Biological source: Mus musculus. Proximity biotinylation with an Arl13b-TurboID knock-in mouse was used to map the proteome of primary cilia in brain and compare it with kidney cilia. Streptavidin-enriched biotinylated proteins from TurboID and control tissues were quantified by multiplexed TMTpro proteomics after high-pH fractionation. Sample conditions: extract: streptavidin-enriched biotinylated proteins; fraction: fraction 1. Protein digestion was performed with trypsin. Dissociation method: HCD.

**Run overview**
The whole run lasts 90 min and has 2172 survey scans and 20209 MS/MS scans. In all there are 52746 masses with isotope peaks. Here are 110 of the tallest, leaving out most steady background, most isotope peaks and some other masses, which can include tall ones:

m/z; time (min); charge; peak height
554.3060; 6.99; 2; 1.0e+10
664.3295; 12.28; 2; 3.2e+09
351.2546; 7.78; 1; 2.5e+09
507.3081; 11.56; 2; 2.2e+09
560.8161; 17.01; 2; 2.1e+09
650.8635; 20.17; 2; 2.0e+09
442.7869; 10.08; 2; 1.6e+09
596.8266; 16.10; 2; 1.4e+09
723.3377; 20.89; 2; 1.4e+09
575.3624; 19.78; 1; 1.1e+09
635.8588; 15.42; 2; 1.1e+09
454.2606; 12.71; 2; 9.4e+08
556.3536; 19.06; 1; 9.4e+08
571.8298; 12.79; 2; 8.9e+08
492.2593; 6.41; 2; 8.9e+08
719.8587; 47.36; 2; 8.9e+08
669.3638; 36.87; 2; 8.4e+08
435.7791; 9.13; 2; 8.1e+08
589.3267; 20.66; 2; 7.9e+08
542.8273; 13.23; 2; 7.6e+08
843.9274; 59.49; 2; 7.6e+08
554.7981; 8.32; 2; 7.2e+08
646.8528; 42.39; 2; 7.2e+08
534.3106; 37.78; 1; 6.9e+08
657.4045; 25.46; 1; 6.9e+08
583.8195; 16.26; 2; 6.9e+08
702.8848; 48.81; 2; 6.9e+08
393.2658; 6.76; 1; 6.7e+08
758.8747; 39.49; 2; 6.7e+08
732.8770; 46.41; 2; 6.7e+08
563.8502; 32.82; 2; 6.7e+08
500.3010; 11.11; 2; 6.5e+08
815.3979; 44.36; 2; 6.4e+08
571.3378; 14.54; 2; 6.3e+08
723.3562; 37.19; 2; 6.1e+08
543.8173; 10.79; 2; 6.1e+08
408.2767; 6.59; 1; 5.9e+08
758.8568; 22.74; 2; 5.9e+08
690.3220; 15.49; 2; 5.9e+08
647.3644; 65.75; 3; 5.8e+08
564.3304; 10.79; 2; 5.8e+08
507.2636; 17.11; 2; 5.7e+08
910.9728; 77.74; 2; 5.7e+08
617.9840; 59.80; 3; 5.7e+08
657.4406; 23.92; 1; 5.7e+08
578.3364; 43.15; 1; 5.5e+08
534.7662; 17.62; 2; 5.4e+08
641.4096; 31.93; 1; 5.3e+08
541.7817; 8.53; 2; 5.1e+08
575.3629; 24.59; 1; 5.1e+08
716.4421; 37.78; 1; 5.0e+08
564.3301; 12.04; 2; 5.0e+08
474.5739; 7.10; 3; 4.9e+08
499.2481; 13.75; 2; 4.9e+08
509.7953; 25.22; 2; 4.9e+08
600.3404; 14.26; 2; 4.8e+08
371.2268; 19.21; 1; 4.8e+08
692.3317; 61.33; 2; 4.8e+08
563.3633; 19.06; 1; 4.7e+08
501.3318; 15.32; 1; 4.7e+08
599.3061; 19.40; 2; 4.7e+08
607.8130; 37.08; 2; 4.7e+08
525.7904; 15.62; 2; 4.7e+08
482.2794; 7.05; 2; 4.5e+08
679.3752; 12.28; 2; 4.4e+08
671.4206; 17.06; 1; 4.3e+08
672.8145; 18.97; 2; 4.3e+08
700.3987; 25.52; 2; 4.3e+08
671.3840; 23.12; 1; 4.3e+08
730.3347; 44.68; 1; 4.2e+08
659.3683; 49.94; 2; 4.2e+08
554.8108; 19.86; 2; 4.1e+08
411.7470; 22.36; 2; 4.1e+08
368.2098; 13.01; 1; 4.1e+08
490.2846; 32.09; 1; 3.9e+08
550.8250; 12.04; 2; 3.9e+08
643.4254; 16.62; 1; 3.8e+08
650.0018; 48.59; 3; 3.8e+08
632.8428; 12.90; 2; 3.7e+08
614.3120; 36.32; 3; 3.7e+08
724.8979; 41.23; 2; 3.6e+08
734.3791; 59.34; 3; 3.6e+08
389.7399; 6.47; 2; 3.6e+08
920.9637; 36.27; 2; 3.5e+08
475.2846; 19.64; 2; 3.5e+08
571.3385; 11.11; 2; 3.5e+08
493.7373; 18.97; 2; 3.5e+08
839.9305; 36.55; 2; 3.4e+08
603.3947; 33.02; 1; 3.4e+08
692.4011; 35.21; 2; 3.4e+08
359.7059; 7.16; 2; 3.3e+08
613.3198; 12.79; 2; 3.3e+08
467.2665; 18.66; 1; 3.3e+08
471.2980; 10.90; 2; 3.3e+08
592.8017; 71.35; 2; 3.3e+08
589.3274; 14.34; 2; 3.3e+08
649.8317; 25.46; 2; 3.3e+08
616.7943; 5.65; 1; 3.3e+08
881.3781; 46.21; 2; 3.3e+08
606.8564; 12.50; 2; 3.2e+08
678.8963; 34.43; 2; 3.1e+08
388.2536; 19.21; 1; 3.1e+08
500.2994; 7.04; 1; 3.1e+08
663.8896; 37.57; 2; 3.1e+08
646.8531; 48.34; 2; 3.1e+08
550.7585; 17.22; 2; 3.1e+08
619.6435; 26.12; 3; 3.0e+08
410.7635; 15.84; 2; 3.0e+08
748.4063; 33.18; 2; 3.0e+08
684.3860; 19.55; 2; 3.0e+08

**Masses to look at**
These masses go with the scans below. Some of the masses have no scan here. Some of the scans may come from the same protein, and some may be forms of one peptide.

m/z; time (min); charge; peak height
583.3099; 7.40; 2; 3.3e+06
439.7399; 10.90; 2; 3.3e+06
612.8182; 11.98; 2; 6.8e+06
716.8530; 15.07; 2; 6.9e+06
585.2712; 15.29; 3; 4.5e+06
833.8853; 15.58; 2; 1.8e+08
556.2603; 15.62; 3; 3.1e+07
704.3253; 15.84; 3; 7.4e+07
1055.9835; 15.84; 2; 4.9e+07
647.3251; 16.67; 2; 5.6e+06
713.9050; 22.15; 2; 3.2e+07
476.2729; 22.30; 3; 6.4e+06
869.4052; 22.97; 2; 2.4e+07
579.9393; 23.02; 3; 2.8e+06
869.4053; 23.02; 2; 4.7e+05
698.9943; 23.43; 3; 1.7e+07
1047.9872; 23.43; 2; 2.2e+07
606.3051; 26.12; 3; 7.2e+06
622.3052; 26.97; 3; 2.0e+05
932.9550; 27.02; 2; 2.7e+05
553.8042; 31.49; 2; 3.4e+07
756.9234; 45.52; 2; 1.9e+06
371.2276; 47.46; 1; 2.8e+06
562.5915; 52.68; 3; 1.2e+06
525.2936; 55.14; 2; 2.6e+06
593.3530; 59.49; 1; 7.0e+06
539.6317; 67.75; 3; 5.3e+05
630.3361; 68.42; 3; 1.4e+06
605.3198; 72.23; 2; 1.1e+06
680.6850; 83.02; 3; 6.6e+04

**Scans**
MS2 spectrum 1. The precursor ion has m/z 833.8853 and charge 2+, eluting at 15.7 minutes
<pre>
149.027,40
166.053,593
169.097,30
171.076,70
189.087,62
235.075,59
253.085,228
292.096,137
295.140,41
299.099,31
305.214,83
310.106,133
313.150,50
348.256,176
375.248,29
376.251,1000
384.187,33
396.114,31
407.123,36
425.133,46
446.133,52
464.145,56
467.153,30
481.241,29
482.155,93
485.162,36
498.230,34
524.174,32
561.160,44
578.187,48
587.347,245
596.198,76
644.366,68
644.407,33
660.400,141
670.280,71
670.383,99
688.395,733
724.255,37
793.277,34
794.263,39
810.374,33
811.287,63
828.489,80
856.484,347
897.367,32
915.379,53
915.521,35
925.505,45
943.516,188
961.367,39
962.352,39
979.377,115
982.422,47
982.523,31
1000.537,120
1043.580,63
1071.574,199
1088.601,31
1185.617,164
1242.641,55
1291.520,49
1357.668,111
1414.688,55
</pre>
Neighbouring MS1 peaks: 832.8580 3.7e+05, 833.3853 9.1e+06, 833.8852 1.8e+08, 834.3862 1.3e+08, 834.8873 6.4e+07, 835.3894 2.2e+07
What each peak is:
  166.05 y1
  169.10 internal PA
  189.09 y2-64
  235.08 y2-18
  253.09 y2
  292.10 y3-18
  295.14 internal PNT-18
  305.21 whole tag
  310.11 y3
  313.15 internal PNT
  348.26 a1
  376.25 b1
  384.19 internal NTPA
  407.12 y4-18
  425.13 y4
  464.15 y5-18
  481.24 internal PNTPA
  482.16 y5
  498.23 internal PASGAN
  578.19 y6-18
  587.35 b3
  596.20 y6
  660.40 a4
  670.38 b4-18
  688.40 b4
  724.26 y8
  793.28 y9-18
  794.26 y9-17
  811.29 y9
  828.49 a6
  856.48 b6
  915.38 y11-64
  915.52 a7
  925.51 b7-18
  943.52 b7
  961.37 y11-18
  962.35 y11-17
  979.38 y11
  982.52 b8-18
  1000.54 b8
  1043.58 a9
  1071.57 b9
  1185.62 b10
  1242.64 b11
  1291.52 y14
  1357.67 b12
  1414.69 b13
Candidates:
1. (tmtpro)-APNTPASGANGDGSM(ox), 99%
Source protein: Protease 1 (P15636, Achromobacter lyticus), a common contaminant

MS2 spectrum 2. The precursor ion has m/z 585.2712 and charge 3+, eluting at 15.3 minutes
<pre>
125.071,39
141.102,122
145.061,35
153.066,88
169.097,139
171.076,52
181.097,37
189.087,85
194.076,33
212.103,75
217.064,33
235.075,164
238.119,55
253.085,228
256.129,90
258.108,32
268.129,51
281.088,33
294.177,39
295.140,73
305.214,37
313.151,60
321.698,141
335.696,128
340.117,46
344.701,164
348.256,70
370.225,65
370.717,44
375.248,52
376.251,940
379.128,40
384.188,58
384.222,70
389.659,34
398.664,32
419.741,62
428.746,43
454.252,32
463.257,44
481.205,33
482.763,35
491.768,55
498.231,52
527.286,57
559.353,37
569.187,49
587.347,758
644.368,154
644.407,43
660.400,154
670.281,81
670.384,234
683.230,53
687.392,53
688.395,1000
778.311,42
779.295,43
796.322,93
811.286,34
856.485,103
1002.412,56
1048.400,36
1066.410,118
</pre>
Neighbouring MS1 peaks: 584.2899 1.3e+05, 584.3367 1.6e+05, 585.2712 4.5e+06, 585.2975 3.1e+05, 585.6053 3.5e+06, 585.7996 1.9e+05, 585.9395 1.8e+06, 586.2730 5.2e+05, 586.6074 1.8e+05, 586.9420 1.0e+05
Compared with scan 1, the neutral mass is about 87.04 Da heavier. Recurring here: that scan's b1, b3, b4 and b6. Shifted by that mass: scan 1's y1 to 253.09 (y2 here), y2 to 340.12 (y3 here), y5 to 569.19 (y6 here), y6 to 683.23 (y7 here), y8 to 811.29 (y9 here).
What each peak is:
  141.10 internal PA-28
  145.06 internal SG
  169.10 internal PA
  189.09 y2-64
  212.10 internal PN
  235.08 y2-18
  238.12 internal PAS-18
  253.09 y2
  256.13 internal PAS
  295.14 internal PNT-18
  305.21 whole tag
  313.15 internal PNT
  340.12 y3
  348.26 a1
  376.25 b1
  379.13 y4-18
  384.19 internal NTPA
  498.23 internal PASGAN
  559.35 a3
  569.19 y6
  587.35 b3
  660.40 a4
  670.38 b4-18
  683.23 y7
  688.40 b4
  811.29 y9
  856.49 b6
  1002.41 y12-64
  1048.40 y12-18
  1066.41 y12
Candidates:
1. (tmtpro)-APNTPASGANGDGSM(ox)S, 99%
Source protein: Protease 1 (P15636, Achromobacter lyticus), a common contaminant

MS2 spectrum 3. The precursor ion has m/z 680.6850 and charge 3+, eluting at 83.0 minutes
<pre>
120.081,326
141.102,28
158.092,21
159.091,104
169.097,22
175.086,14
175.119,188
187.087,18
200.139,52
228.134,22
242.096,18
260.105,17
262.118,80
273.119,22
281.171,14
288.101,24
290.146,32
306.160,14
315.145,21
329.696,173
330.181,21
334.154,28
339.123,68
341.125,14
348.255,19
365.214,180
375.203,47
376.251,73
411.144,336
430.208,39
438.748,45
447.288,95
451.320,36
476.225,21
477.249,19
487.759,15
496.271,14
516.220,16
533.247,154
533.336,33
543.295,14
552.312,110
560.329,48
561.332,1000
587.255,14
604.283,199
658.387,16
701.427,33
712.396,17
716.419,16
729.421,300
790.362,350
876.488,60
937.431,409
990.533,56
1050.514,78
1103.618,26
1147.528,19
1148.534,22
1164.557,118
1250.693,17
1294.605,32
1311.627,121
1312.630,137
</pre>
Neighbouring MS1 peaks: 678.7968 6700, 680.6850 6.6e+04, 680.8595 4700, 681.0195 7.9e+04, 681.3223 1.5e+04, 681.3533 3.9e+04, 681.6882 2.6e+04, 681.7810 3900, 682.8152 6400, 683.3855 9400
What each peak is:
  120.08 immonium F
  141.10 internal PA-28
  158.09 y1-17
  159.09 immonium W
  169.10 internal PA
  175.12 y1
  200.14 internal NL-28
  228.13 internal NL
  262.12 internal FN
  273.12 y2-17
  290.15 y2
  306.16 internal FW-28
  315.15 internal WAG
  334.15 internal FW
  348.26 a1
  375.20 internal FNL
  376.25 b1
  430.21 internal NPAF
  447.29 b2
  476.23 y3
  516.22 y4-17
  533.25 y4
  533.34 a3
  543.30 internal PAFNL
  561.33 b3
  587.26 y5-17
  604.28 y5
  658.39 b4
  701.43 a5
  712.40 b5-17
  729.42 b5
  790.36 y6
  876.49 b6
  937.43 y7
  990.53 b7
  1050.51 y8
  1103.62 b8
  1147.53 y9-17
  1148.53 y9-17 isotope
  1164.56 y9
  1250.69 b9
  1294.61 y10-17
  1311.63 y10
  1312.63 y10 isotope
Candidates:
1. (tmtpro)-AANPAFNLFWAGWDR, 99%
Source protein: Protease 1 (P15636, Achromobacter lyticus), a common contaminant

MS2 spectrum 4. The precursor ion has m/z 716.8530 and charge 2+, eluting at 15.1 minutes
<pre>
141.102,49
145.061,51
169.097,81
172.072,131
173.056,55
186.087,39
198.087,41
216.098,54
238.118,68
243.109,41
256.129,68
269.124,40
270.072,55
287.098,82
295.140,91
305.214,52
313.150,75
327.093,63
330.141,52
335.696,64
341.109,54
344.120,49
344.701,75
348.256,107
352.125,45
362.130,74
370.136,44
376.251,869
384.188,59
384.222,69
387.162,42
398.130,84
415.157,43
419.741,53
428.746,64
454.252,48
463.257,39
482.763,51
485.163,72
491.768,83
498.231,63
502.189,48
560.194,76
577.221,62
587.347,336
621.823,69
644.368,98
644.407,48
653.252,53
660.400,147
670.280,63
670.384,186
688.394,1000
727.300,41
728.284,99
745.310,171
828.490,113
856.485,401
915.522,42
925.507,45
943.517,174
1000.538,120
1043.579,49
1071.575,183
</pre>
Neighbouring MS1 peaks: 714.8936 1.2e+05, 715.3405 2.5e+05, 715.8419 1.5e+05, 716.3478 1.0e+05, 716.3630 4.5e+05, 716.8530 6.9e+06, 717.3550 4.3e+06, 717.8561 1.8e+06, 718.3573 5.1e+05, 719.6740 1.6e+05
Compared with scan 1, this peptide measures about 234.06 Da lighter. The peaks in common include that scan's b1, b3, b4, b6, b7, b8 and b9. Shifted by that mass: scan 1's y6 to 362.13 (y4 here), y9 to 577.22 (y7 here), y11 to 745.31 (y9 here).
What each peak is:
  141.10 internal PA-28
  145.06 internal SG
  169.10 internal PA
  172.07 internal NG
  173.06 y2-18
  186.09 internal AN
  198.09 internal NT-18
  216.10 internal NT
  238.12 internal PAS-18
  243.11 internal GAN
  256.13 internal PAS
  287.10 internal NGD
  295.14 internal PNT-18
  305.21 whole tag
  313.15 internal PNT
  330.14 internal SGAN
  344.12 y4-18
  348.26 a1
  362.13 y4
  376.25 b1
  384.19 internal NTPA
  415.16 y5-18
  498.23 internal PASGAN
  560.19 y7-17
  577.22 y7
  587.35 b3
  660.40 a4
  670.38 b4-18
  688.39 b4
  727.30 y9-18
  728.28 y9-17
  745.31 y9
  828.49 a6
  856.49 b6
  915.52 a7
  925.51 b7-18
  943.52 b7
  1000.54 b8
  1043.58 a9
  1071.58 b9
Candidates:
1. (tmtpro)-APNTPASGANGDG, 99%
Source protein: Protease 1 (P15636, Achromobacter lyticus), a common contaminant

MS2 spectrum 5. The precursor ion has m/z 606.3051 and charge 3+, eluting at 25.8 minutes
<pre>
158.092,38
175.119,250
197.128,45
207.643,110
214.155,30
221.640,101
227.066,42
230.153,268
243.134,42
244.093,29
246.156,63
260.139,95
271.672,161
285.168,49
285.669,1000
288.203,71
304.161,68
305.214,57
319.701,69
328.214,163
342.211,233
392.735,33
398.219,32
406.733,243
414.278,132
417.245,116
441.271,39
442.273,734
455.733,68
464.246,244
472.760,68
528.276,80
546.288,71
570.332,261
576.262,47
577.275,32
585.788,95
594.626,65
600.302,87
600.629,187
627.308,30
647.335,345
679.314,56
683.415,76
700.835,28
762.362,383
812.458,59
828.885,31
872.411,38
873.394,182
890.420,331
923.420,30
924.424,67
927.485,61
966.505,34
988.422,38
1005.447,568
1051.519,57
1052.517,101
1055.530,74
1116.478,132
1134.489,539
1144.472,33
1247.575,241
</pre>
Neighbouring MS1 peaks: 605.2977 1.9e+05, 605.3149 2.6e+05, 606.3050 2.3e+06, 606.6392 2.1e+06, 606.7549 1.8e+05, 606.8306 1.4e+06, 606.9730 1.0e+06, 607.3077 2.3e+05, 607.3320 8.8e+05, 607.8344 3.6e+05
What each peak is:
  158.09 y1-17
  175.12 y1
  221.64 b1(2+)
  243.13 internal LE
  244.09 internal DQ
  285.67 b2(2+)
  304.16 y2
  305.21 whole tag
  342.21 b3(2+)
  398.22 b4-17(2+)
  406.73 b4(2+)
  414.28 a1
  417.25 y3
  442.27 b1
  455.73 b5-17(2+)
  464.25 b5(2+)
  528.28 b6(2+)
  546.29 y4
  570.33 b2
  577.28 b7-17(2+)
  585.79 b7(2+)
  600.30 parent-18(3+)
  600.63 parent-17(3+)
  627.31 b8-18(2+)
  647.34 y5
  679.31 y11-18(2+)
  683.42 b3
  700.84 b9(2+)
  762.36 y6
  812.46 b4
  872.41 y7-18
  873.39 y7-17
  890.42 y7
  927.49 b5
  988.42 y8-17
  1005.45 y8
  1116.48 y9-18
  1134.49 y9
  1247.58 y10
Candidates:
1. (tmtpro)-HQLEDQDTEIER, 99%
Source protein: Ras-specific guanine nucleotide-releasing factor 2 (Rasgrf2, P70392)

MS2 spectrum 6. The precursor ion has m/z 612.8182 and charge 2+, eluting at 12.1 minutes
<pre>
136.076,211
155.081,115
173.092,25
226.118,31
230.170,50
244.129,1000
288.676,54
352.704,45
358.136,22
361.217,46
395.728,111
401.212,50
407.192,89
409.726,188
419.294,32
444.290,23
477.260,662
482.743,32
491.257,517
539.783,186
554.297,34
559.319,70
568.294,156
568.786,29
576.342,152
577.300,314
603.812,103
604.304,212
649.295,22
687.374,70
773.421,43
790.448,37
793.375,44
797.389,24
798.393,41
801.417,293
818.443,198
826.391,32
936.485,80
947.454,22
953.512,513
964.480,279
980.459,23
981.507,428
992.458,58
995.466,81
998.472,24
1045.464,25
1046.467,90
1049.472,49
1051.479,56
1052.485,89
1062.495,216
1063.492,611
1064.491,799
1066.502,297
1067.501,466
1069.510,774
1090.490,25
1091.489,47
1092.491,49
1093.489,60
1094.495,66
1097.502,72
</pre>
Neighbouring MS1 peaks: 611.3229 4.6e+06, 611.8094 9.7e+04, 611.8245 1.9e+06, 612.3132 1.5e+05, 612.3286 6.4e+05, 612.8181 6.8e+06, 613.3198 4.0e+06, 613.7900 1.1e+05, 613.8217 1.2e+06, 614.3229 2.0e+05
What each peak is:
  136.08 immonium Y
  226.12 y3-18
  244.13 y3
  358.14 internal DQN
  401.21 b4-17(2+)
  407.19 y4
  409.73 b4(2+)
  482.74 b5-17(2+)
  491.26 b5(2+)
  539.78 b6(2+)
  559.32 b2-17
  568.29 b7(2+)
  576.34 b2
  603.81 parent-18(2+)
  604.30 parent-17(2+)
  649.30 y6
  687.37 b3-17
  790.45 a4
  801.42 b4-17
  818.44 b4
  953.51 a5
  964.48 b5-17
  981.51 b5
Candidates:
1. (tmtpro)-RDQNYPGA, 98%
Source protein: Protease 1 (P15636, Achromobacter lyticus), a common contaminant

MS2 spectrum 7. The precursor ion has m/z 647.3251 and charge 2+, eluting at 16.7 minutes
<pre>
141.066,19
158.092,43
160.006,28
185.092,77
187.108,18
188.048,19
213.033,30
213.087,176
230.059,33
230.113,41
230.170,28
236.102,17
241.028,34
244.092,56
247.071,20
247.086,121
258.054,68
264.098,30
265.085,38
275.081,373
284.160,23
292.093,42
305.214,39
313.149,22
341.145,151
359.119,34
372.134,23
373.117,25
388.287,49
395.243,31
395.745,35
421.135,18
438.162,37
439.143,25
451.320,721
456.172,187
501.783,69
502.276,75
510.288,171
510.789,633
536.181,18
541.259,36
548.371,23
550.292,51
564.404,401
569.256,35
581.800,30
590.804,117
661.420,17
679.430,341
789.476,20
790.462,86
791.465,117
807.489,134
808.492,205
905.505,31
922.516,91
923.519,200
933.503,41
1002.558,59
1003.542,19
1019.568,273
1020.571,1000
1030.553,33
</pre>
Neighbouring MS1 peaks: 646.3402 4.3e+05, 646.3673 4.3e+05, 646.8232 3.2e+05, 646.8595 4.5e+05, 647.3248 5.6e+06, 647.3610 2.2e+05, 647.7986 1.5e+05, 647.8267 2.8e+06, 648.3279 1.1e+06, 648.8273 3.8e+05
What each peak is:
  185.09 internal PD-28
  213.09 internal PD
  244.09 internal DQ
  247.09 a2
  258.05 b2-17
  275.08 b2
  305.21 whole tag
  341.15 internal PDQ
  359.12 internal DQD
  372.13 b3
  373.12 internal C(cam)PD
  395.24 y4-18(2+)
  451.32 y1
  456.17 internal PDQD
  510.29 y6(2+)
  564.40 y2
  569.26 internal PDQDL
  661.42 y3-18
  679.43 y3
  789.48 y4-18
  790.46 y4-17
  807.49 y4
  922.52 y5
  1019.57 y6
Candidates:
1. NC(cam)PDQDLK(tmtpro), 99%
Source protein: Calcium-dependent secretion activator 1 (Cadps, Q80TJ1)

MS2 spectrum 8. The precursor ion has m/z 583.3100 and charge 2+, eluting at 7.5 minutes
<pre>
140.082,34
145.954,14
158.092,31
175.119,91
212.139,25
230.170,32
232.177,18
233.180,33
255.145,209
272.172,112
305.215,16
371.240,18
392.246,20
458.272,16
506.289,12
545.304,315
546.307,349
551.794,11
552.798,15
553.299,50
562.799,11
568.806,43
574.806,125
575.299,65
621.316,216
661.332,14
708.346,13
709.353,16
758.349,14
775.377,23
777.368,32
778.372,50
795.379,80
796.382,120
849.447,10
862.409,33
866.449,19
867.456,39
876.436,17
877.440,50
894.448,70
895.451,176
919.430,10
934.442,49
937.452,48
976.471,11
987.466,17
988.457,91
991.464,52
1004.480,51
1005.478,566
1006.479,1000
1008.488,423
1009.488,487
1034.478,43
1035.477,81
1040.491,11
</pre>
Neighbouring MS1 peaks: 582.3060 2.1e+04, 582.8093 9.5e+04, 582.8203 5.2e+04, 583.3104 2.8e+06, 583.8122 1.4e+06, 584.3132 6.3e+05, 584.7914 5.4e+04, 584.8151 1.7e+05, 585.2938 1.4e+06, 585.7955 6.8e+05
What each peak is:
  158.09 y1-17
  175.12 y1
  255.15 y2-17
  272.17 y2
  305.22 whole tag
  371.24 y3
  392.25 b1
  458.27 y4
  506.29 b2
  545.30 y5
  621.32 b3
  708.35 b4
  777.37 b5-18
  795.38 b5
  866.45 a6
  876.44 b6-18
  894.45 b6
Candidates:
1. (tmtpro)-SNDSSVPR, 99%
Source protein: Sec1 family domain-containing protein 1 (Scfd1, Q8BRF7)

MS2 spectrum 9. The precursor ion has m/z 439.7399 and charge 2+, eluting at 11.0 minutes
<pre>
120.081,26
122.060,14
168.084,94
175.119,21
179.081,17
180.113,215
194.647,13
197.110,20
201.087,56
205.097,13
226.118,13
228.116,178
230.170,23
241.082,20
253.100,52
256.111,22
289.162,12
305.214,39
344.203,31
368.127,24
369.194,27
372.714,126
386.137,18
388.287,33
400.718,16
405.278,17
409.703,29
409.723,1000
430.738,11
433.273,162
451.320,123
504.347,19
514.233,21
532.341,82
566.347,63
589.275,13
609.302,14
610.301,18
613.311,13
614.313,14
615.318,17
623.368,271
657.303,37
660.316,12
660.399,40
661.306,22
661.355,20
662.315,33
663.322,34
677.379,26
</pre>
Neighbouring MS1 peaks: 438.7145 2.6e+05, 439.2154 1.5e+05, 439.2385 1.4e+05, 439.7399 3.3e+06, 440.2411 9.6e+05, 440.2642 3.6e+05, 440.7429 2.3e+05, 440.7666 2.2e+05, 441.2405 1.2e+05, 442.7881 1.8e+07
What each peak is: none made
Candidates: no peptide assigned

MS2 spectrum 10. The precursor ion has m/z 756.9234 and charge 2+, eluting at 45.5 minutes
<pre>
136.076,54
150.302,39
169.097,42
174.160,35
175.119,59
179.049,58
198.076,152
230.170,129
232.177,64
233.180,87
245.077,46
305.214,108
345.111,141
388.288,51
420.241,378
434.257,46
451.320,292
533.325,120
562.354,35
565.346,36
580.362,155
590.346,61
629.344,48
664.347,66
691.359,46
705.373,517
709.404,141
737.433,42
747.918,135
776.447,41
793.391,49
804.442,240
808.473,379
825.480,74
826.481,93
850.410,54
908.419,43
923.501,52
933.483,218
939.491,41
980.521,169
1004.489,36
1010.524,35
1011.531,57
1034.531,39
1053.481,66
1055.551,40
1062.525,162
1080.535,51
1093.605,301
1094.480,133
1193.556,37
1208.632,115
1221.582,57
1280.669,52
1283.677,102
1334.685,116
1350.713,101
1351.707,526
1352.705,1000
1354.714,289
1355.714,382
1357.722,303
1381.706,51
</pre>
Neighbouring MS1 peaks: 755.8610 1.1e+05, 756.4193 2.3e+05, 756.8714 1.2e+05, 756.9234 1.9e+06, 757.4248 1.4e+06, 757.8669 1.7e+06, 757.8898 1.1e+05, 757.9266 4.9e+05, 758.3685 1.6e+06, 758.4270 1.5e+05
What each peak is:
  305.21 whole tag
  420.24 b1
  451.32 y1
  533.33 b2
  562.35 a3
  580.36 y2
  590.35 b3
  705.37 b4
  709.40 y3
  747.92 parent-18(2+)
  776.45 a5
  804.44 b5
  808.47 y4
  923.50 y5
  933.48 b6
  980.52 y6
  1034.53 a7
  1062.53 b7
  1093.61 y7
Candidates:
1. (tmtpro)-DLGDVEEK(tmtpro), 99%
Source protein: Sec1 family domain-containing protein 2 (Scfd2, Q8BTY8)

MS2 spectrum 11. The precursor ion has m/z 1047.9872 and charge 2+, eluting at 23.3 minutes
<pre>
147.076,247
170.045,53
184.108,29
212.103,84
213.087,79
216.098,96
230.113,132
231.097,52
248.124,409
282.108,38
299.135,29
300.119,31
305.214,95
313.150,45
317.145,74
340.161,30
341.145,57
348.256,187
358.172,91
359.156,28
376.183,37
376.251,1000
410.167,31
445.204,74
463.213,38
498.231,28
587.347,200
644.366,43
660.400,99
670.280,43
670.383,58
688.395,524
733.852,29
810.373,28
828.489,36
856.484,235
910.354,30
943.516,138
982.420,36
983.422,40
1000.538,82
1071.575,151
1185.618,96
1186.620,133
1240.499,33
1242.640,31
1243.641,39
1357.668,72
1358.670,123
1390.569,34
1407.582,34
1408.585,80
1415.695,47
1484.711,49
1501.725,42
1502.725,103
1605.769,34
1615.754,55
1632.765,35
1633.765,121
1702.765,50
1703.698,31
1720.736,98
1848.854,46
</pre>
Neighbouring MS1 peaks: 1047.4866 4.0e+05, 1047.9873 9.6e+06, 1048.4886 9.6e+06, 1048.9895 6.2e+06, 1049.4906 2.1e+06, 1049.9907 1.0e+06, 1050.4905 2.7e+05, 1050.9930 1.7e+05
Against scan 4, this peptide measures about 662.27 Da heavier. Shared peaks include that scan's b1, b3, b4, b6, b7, b8 and b9. Shifted by that mass: that scan's y9 to 1407.58 (y15 here).
What each peak is:
  147.08 y1
  184.11 internal PN-28
  212.10 internal PN
  216.10 internal NT
  230.11 y2-18
  231.10 y2-17
  248.12 y2
  299.14 internal SQT-18
  305.21 whole tag
  313.15 internal PNT
  317.15 internal SQT
  348.26 a1
  358.17 y3-18
  359.16 y3-17
  376.18 y3
  376.25 b1
  445.20 y4-18
  463.21 y4
  498.23 internal PASGAN
  587.35 b3
  660.40 a4
  670.38 b4-18
  688.40 b4
  828.49 a6
  856.48 b6
  910.35 y9
  943.52 b7
  1000.54 b8
  1071.58 b9
  1185.62 b10
  1186.62 b10 isotope
  1242.64 b11
  1243.64 b11 isotope
  1357.67 b12
  1407.58 y15
  1501.73 b14
  1632.77 b15
  1702.77 b16-17
Candidates:
1. (tmtpro)-APNTPASGANGDGSMSQTQ, 99%
Source protein: Protease 1 (P15636, Achromobacter lyticus), a common contaminant

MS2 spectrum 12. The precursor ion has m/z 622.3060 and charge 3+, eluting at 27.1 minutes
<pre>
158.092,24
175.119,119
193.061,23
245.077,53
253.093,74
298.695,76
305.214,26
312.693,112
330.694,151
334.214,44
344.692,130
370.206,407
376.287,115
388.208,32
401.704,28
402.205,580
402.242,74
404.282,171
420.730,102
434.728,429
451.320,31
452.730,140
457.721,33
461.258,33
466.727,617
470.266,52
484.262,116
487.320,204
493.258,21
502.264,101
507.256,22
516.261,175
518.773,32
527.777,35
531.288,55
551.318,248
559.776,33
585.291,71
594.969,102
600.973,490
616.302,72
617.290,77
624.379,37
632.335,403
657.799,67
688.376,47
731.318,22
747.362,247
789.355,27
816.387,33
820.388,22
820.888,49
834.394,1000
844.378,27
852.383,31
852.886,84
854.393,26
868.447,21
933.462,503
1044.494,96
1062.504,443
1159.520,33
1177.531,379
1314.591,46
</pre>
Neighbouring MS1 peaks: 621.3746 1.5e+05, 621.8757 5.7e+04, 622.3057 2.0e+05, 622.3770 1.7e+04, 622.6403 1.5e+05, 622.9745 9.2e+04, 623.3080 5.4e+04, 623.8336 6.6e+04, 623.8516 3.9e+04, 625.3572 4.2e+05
What each peak is:
  158.09 y1-17
  175.12 y1
  245.08 internal DE
  253.09 internal HD
  305.21 whole tag
  344.69 b3(2+)
  376.29 a1
  402.21 b4(2+)
  402.24 y3
  404.28 b1
  457.72 b5-18(2+)
  466.73 b5(2+)
  487.32 b2-64
  507.26 b6-18(2+)
  516.26 b6(2+)
  531.29 y4
  551.32 b2
  559.78 b7(2+)
  600.97 parent-64(3+)
  616.30 parent-18(3+)
  617.29 b8(2+)
  624.38 b3-64
  632.34 y5
  657.80 y11(2+)
  688.38 b3
  731.32 y12(2+)
  747.36 y6
  789.36 b11(2+)
  816.39 y7-18
  834.39 y7
  868.45 b5-64
  933.46 y8
  1044.49 y9-18
  1062.50 y9
  1159.52 y10-18
  1177.53 y10
  1314.59 y11
Candidates:
1. (tmtpro)-VM(ox)HDEVSDTENIR, 99%
Source protein: Ras-specific guanine nucleotide-releasing factor 2 (Rasgrf2, P70392)

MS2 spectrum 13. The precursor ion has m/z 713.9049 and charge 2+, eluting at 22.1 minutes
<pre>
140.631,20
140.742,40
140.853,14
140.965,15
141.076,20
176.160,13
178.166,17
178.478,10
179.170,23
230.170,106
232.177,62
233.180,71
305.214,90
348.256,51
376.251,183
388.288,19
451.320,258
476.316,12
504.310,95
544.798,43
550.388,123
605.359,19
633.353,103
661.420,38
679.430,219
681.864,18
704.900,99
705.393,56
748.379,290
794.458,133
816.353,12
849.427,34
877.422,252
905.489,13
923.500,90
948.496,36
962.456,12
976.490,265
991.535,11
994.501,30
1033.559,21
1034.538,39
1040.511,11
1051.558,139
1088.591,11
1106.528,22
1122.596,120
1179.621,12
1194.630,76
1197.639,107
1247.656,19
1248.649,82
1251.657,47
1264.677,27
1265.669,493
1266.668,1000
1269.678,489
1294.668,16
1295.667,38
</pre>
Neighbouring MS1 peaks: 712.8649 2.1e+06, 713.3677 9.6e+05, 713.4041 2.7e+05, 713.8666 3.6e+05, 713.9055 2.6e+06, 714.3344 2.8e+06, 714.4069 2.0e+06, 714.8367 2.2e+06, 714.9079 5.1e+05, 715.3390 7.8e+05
What each peak is:
  305.21 whole tag
  348.26 a1
  376.25 b1
  451.32 y1
  476.32 a2
  504.31 b2
  550.39 y2
  605.36 a3
  633.35 b3
  661.42 y3-18
  679.43 y3
  704.90 parent-18(2+)
  705.39 parent-17(2+)
  748.38 b4
  794.46 y4
  849.43 a5
  877.42 b5
  905.49 y5-18
  923.50 y5
  948.50 a6
  976.49 b6
  1034.54 y6-17
  1051.56 y6
Candidates:
1. (tmtpro)-AQEDEVK(tmtpro), 99%
Source protein: Sec1 family domain-containing protein 1 (Scfd1, Q8BRF7)

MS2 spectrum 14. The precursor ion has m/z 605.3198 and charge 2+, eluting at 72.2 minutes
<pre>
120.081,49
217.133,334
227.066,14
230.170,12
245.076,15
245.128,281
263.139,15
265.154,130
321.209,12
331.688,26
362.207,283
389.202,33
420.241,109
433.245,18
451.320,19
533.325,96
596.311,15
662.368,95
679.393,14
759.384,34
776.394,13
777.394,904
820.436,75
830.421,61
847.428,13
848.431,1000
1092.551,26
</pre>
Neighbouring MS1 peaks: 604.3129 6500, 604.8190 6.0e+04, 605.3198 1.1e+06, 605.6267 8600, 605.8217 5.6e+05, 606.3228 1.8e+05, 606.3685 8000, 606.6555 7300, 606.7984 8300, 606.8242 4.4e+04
What each peak is:
  120.08 immonium F
  217.13 internal PF-28
  227.07 internal ED-18
  245.08 internal ED
  245.13 internal PF
  265.15 y2
  362.21 y3
  420.24 b1
  433.25 y4
  533.33 b2
  596.31 parent-18(2+)
  662.37 b3
  759.38 b4-18
  777.39 b4
  820.44 a5
  830.42 b5-18
  848.43 b5
  1092.55 b7
Candidates:
1. (tmtpro)-DLEDAPFV, 99%
Source protein: Transcription elongation factor A protein-like 5 (Tceal5, Q8CCT4)

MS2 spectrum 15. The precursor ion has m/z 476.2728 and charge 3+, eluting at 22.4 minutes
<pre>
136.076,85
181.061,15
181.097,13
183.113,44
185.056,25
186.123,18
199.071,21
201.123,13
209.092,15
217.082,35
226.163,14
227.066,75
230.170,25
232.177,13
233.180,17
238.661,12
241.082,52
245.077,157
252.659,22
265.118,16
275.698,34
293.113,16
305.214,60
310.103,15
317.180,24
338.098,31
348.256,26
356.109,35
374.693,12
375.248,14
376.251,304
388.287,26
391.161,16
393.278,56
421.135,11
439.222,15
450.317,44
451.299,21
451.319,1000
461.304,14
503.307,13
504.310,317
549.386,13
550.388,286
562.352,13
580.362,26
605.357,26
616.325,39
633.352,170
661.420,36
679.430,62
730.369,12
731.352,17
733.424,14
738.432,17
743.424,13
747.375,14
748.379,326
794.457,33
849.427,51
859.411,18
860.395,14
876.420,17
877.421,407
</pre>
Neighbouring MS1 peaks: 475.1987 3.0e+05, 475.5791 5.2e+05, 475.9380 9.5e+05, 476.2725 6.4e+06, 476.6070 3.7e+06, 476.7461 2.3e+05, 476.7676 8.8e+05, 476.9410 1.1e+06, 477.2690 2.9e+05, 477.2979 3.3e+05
Same neutral mass as scan 13, at another charge and at about the same time. Shared peaks include scan 13's b2, b3, b4, b5, y1, y2, y3 and y4.
What each peak is:
  217.08 internal ED-28
  226.16 y1(2+)
  227.07 internal ED-18
  245.08 internal ED
  275.70 y2(2+)
  305.21 whole tag
  348.26 a1
  376.25 b1
  451.32 y1
  504.31 b2
  550.39 y2
  605.36 a3
  616.33 b3-17
  633.35 b3
  661.42 y3-18
  679.43 y3
  730.37 b4-18
  731.35 b4-17
  748.38 b4
  794.46 y4
  849.43 a5
  859.41 b5-18
  860.40 b5-17
  877.42 b5
Candidates:
1. (tmtpro)-AQEDEVK(tmtpro), 99%
Source protein: Sec1 family domain-containing protein 1 (Scfd1, Q8BRF7)

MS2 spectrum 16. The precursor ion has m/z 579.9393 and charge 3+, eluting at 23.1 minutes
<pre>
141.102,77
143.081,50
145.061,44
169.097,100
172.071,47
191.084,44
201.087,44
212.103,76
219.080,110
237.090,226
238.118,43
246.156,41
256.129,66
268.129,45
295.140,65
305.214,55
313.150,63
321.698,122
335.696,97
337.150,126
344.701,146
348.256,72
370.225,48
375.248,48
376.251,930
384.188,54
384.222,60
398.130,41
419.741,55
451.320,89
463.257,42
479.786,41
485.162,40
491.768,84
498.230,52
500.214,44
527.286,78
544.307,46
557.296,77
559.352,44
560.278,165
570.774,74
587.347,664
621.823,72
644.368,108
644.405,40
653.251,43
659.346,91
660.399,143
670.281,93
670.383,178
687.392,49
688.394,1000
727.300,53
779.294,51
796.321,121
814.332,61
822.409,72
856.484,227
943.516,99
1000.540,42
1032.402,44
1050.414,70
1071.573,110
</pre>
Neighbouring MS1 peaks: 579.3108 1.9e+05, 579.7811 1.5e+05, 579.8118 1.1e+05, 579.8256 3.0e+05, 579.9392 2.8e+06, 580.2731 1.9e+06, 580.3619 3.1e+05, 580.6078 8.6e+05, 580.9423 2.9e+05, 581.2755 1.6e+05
Compared with scan 2, the neutral mass is about 16.00 Da lighter. Recurring here: scan 2's b1, b3, b4 and b6. Shifted by that mass: scan 2's y2 to 237.09, y12 to 1050.41.
What each peak is:
  141.10 internal PA-28
  145.06 internal SG
  169.10 internal PA
  172.07 internal NG
  212.10 internal PN
  219.08 y2-18
  237.09 y2
  238.12 internal PAS-18
  256.13 internal PAS
  295.14 internal PNT-18
  305.21 whole tag
  313.15 internal PNT
  348.26 a1
  376.25 b1
  384.19 internal NTPA
  498.23 internal PASGAN
  559.35 a3
  587.35 b3
  660.40 a4
  670.38 b4-18
  688.39 b4
  856.48 b6
  943.52 b7
  1000.54 b8
  1032.40 y12-18
  1050.41 y12
  1071.57 b9
Candidates:
1. (tmtpro)-APNTPASGANGDGSMS, 99%
Source protein: Protease 1 (P15636, Achromobacter lyticus), a common contaminant

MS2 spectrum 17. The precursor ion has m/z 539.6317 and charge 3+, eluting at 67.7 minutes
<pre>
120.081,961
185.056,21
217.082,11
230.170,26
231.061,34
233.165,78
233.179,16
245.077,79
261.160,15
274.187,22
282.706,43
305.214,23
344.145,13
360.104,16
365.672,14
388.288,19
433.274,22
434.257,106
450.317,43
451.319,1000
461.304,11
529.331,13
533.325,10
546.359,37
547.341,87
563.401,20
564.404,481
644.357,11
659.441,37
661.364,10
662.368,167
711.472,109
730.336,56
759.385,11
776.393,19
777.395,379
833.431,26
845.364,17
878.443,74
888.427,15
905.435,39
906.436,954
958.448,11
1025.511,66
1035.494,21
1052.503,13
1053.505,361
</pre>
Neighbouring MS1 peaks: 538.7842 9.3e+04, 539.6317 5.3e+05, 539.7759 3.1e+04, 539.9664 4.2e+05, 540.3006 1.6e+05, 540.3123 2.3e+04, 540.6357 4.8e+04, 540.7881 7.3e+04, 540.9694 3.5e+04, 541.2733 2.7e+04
What each peak is:
  274.19 y2
  305.21 whole tag
  365.67 y6(2+)
  433.27 b1
  529.33 b2-17
  546.36 b2
  659.44 b3
  730.34 y6
  845.36 y7
  958.45 y8
Candidates:
1. (tmtpro)-QLLIDPEDDVR, 90%
Source protein: Cadherin-2 (Cdh2, P15116) (or a close relative)

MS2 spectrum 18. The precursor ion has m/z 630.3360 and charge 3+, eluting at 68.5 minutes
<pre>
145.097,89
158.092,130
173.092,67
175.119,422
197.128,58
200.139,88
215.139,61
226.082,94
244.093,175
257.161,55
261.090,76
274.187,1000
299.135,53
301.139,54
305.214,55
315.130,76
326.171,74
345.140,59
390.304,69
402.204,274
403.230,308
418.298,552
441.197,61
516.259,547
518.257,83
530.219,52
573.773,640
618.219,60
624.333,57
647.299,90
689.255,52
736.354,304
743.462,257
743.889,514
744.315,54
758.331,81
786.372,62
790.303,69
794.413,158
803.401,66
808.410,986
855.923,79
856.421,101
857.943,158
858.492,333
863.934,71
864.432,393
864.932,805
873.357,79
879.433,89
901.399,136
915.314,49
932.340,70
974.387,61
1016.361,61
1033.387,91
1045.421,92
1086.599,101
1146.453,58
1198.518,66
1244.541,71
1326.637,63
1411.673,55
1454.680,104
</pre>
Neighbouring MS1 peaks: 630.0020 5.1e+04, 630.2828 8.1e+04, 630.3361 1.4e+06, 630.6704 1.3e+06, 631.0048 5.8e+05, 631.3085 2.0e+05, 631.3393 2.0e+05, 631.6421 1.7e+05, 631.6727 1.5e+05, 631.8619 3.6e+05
What each peak is:
  158.09 y1-17
  175.12 y1
  257.16 y2-17
  274.19 y2
  305.21 whole tag
  326.17 internal PLD
  390.30 a1
  402.20 y6(2+)
  403.23 y3
  418.30 b1
  441.20 internal PLDD
  516.26 y8(2+)
  518.26 y4
  530.22 internal REDE
  573.77 y9(2+)
  624.33 parent-18(3+)
  647.30 y5
  736.35 y12(2+)
  743.46 b4
  743.89 b10(2+)
  786.37 y6-17
  803.40 y6
  808.41 b11(2+)
  857.94 b12(2+)
  858.49 b5
  901.40 y7-17
  1086.60 b7
  1244.54 y10-17
  1454.68 y12-17
Candidates:
1. (tmtpro)-LPLDDLDREDEVR, 99%
Source protein: Nuclear pore complex protein Nup107 (Nup107, Q8BH74)

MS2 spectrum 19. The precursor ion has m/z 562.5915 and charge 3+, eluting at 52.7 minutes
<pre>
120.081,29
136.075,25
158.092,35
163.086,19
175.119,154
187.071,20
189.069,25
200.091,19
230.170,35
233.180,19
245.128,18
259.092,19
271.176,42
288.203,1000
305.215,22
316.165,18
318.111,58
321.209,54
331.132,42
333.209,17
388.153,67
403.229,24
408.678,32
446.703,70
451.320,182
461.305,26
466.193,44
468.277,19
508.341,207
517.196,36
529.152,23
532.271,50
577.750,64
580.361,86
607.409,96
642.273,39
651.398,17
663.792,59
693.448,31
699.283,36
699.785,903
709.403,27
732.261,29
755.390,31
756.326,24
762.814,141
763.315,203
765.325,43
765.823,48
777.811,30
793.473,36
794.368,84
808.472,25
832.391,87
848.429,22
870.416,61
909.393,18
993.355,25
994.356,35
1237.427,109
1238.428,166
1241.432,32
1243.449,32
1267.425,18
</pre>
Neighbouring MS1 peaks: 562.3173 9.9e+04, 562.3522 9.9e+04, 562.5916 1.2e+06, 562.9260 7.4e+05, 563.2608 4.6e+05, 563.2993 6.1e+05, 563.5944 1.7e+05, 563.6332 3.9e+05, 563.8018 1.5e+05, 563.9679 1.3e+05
What each peak is: none made
Candidates: unidentified

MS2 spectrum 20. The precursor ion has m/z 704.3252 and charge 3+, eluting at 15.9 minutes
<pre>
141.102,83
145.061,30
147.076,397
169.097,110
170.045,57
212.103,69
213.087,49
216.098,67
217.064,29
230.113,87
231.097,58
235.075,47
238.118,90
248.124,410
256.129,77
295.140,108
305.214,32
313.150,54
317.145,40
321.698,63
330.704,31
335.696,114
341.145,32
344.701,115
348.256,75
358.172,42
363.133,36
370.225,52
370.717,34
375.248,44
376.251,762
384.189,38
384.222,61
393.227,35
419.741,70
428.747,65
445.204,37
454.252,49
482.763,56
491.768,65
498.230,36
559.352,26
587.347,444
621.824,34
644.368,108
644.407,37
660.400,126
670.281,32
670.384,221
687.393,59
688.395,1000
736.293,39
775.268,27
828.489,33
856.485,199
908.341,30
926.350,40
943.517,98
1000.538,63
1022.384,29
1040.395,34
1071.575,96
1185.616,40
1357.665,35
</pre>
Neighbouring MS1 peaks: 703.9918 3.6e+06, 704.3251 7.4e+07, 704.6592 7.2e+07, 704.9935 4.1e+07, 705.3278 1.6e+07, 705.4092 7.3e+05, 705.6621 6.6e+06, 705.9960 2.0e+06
Relative to scan 11, the neutral mass is about 15.99 Da heavier. The peaks in common include that scan's b6, b7, b8, b9, b10, b12, y1 and y2. Moved by the same mass: that scan's y9 to 926.35.
What each peak is:
  141.10 internal PA-28
  145.06 internal SG
  147.08 y1
  169.10 internal PA
  212.10 internal PN
  216.10 internal NT
  217.06 internal SM(ox)-18
  230.11 y2-18
  231.10 y2-17
  235.08 internal SM(ox)
  238.12 internal PAS-18
  248.12 y2
  256.13 internal PAS
  295.14 internal PNT-18
  305.21 whole tag
  313.15 internal PNT
  317.15 internal SQT
  348.26 a1
  358.17 y3-18
  363.13 internal M(ox)SQ
  376.25 b1
  384.19 internal NTPA
  445.20 y4-18
  498.23 internal PASGAN
  559.35 a3
  587.35 b3
  660.40 a4
  670.38 b4-18
  688.40 b4
  736.29 y7-18
  828.49 a6
  856.49 b6
  908.34 y9-18
  926.35 y9
  943.52 b7
  1000.54 b8
  1022.38 y10-18
  1040.40 y10
  1071.58 b9
  1185.62 b10
  1357.67 b12
Candidates:
1. (tmtpro)-APNTPASGANGDGSM(ox)SQTQ, 99%
Source protein: Protease 1 (P15636, Achromobacter lyticus), a common contaminant

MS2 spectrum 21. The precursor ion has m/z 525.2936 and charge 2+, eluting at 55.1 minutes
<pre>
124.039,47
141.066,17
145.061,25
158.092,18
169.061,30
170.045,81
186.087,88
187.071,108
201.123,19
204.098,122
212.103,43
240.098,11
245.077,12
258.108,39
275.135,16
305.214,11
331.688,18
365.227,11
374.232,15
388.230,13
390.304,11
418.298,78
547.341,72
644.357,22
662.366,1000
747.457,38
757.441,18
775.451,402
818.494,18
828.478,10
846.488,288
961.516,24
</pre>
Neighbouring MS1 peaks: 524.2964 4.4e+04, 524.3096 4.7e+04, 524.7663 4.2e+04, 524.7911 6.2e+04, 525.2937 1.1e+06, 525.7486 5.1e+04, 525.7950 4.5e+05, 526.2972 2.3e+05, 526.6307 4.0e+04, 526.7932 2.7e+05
What each peak is:
  186.09 y2-18
  187.07 y2-17
  204.10 y2
  245.08 internal ED
  258.11 y3-17
  275.14 y3
  305.21 whole tag
  390.30 a1
  418.30 b1
  547.34 b2
  644.36 b3-18
  662.37 b3
  747.46 a4
  757.44 b4-18
  775.45 b4
  818.49 a5
  828.48 b5-18
  846.49 b5
Candidates:
1. (tmtpro)-LEDIANA, 98%
Source protein: Sec1 family domain-containing protein 1 (Scfd1, Q8BRF7)

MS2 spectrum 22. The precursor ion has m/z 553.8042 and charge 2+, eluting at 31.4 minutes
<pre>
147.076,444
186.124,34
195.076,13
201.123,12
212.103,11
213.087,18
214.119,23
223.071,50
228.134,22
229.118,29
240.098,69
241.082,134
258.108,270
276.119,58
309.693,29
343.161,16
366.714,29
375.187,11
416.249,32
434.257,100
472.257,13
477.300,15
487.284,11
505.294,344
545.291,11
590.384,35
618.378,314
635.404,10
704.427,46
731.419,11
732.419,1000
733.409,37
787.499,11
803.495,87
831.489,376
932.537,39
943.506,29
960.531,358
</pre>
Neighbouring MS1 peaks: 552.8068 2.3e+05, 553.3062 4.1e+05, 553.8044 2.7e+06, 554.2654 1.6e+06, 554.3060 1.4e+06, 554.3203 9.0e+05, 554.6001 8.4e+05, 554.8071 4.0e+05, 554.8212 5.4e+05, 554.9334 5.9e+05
What each peak is:
  147.08 y1
  186.12 internal NV-28
  201.12 internal VE-28
  214.12 internal NV
  228.13 internal IN
  229.12 internal VE
  258.11 y2-18
  276.12 y2
  343.16 internal NVE
  375.19 y3
  434.26 b1
  477.30 a2
  487.28 b2-18
  505.29 b2
  545.29 parent-17(2+)
  590.38 a3
  618.38 b3
  704.43 a4
  732.42 b4
  803.50 a5
  831.49 b5
  932.54 a6
  943.51 b6-17
  960.53 b6
Candidates:
1. (tmtpro)-EAINVEQ, 99%
Source protein: Ras-related protein Rab-7a (Rab7a, P51150)

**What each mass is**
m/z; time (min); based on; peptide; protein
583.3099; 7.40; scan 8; (tmtpro)-SNDSSVPR; Scfd1
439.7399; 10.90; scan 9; unknown; -
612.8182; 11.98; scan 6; (tmtpro)-RDQNYPGA; Protease 1 (P15636) of Achromobacter lyticus, a contaminant
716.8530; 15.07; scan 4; (tmtpro)-APNTPASGANGDG; Protease 1 (P15636) of Achromobacter lyticus, a contaminant
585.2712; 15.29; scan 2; (tmtpro)-APNTPASGANGDGSM(ox)S; Protease 1 (P15636) of Achromobacter lyticus, a contaminant
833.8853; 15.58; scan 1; (tmtpro)-APNTPASGANGDGSM(ox); Protease 1 (P15636) of Achromobacter lyticus, a contaminant
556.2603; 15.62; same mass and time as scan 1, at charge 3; (tmtpro)-APNTPASGANGDGSM(ox); Protease 1 (P15636) of Achromobacter lyticus, a contaminant
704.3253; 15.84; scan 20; (tmtpro)-APNTPASGANGDGSM(ox)SQTQ; Protease 1 (P15636) of Achromobacter lyticus, a contaminant
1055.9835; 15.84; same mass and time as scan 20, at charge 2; (tmtpro)-APNTPASGANGDGSM(ox)SQTQ; Protease 1 (P15636) of Achromobacter lyticus, a contaminant
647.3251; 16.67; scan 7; NC(cam)PDQDLK(tmtpro); Cadps
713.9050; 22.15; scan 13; (tmtpro)-AQEDEVK(tmtpro); Scfd1
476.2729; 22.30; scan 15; (tmtpro)-AQEDEVK(tmtpro); Scfd1
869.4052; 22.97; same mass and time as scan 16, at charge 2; (tmtpro)-APNTPASGANGDGSMS; Protease 1 (P15636) of Achromobacter lyticus, a contaminant
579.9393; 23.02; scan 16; (tmtpro)-APNTPASGANGDGSMS; Protease 1 (P15636) of Achromobacter lyticus, a contaminant
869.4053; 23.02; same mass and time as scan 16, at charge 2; (tmtpro)-APNTPASGANGDGSMS; Protease 1 (P15636) of Achromobacter lyticus, a contaminant
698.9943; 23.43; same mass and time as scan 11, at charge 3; (tmtpro)-APNTPASGANGDGSMSQTQ; Protease 1 (P15636) of Achromobacter lyticus, a contaminant
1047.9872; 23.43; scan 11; (tmtpro)-APNTPASGANGDGSMSQTQ; Protease 1 (P15636) of Achromobacter lyticus, a contaminant
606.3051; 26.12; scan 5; (tmtpro)-HQLEDQDTEIER; Rasgrf2
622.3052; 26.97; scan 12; (tmtpro)-VM(ox)HDEVSDTENIR; Rasgrf2
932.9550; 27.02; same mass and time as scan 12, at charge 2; (tmtpro)-VM(ox)HDEVSDTENIR; Rasgrf2
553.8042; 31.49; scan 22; (tmtpro)-EAINVEQ; Rab7a
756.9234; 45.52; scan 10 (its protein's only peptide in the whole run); (tmtpro)-DLGDVEEK(tmtpro); Scfd2 (rests on one peptide)
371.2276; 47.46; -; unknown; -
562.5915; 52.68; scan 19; unknown; -
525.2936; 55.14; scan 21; (tmtpro)-LEDIANA; Scfd1
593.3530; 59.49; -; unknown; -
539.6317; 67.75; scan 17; (tmtpro)-QLLIDPEDDVR; Cdh2 (or a close relative)
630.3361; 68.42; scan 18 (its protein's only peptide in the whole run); (tmtpro)-LPLDDLDREDEVR; Nup107 (rests on one peptide)
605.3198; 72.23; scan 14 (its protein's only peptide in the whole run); (tmtpro)-DLEDAPFV; Tceal5 (rests on one peptide)
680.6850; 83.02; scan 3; (tmtpro)-AANPAFNLFWAGWDR; Protease 1 (P15636) of Achromobacter lyticus, a contaminant

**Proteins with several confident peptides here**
- Scans 1, 2, 3, 4, 6, 11, 16 and 20: 6 peptides of Protease 1 (P15636, Achromobacter lyticus), a common contaminant. These scans cover residues 287-305 and 327-349 of its 653 residues.
- Scans 5 and 12: 2 peptides of Ras-specific guanine nucleotide-releasing factor 2 (Rasgrf2, P70392). These scans cover residues 166-177 and 425-437 of its 1189 residues.
- Scans 8, 13, 15 and 21: 3 peptides of Sec1 family domain-containing protein 1 (Scfd1, Q8BRF7). These scans cover residues 124-130, 347-353 and 573-580 of its 639 residues.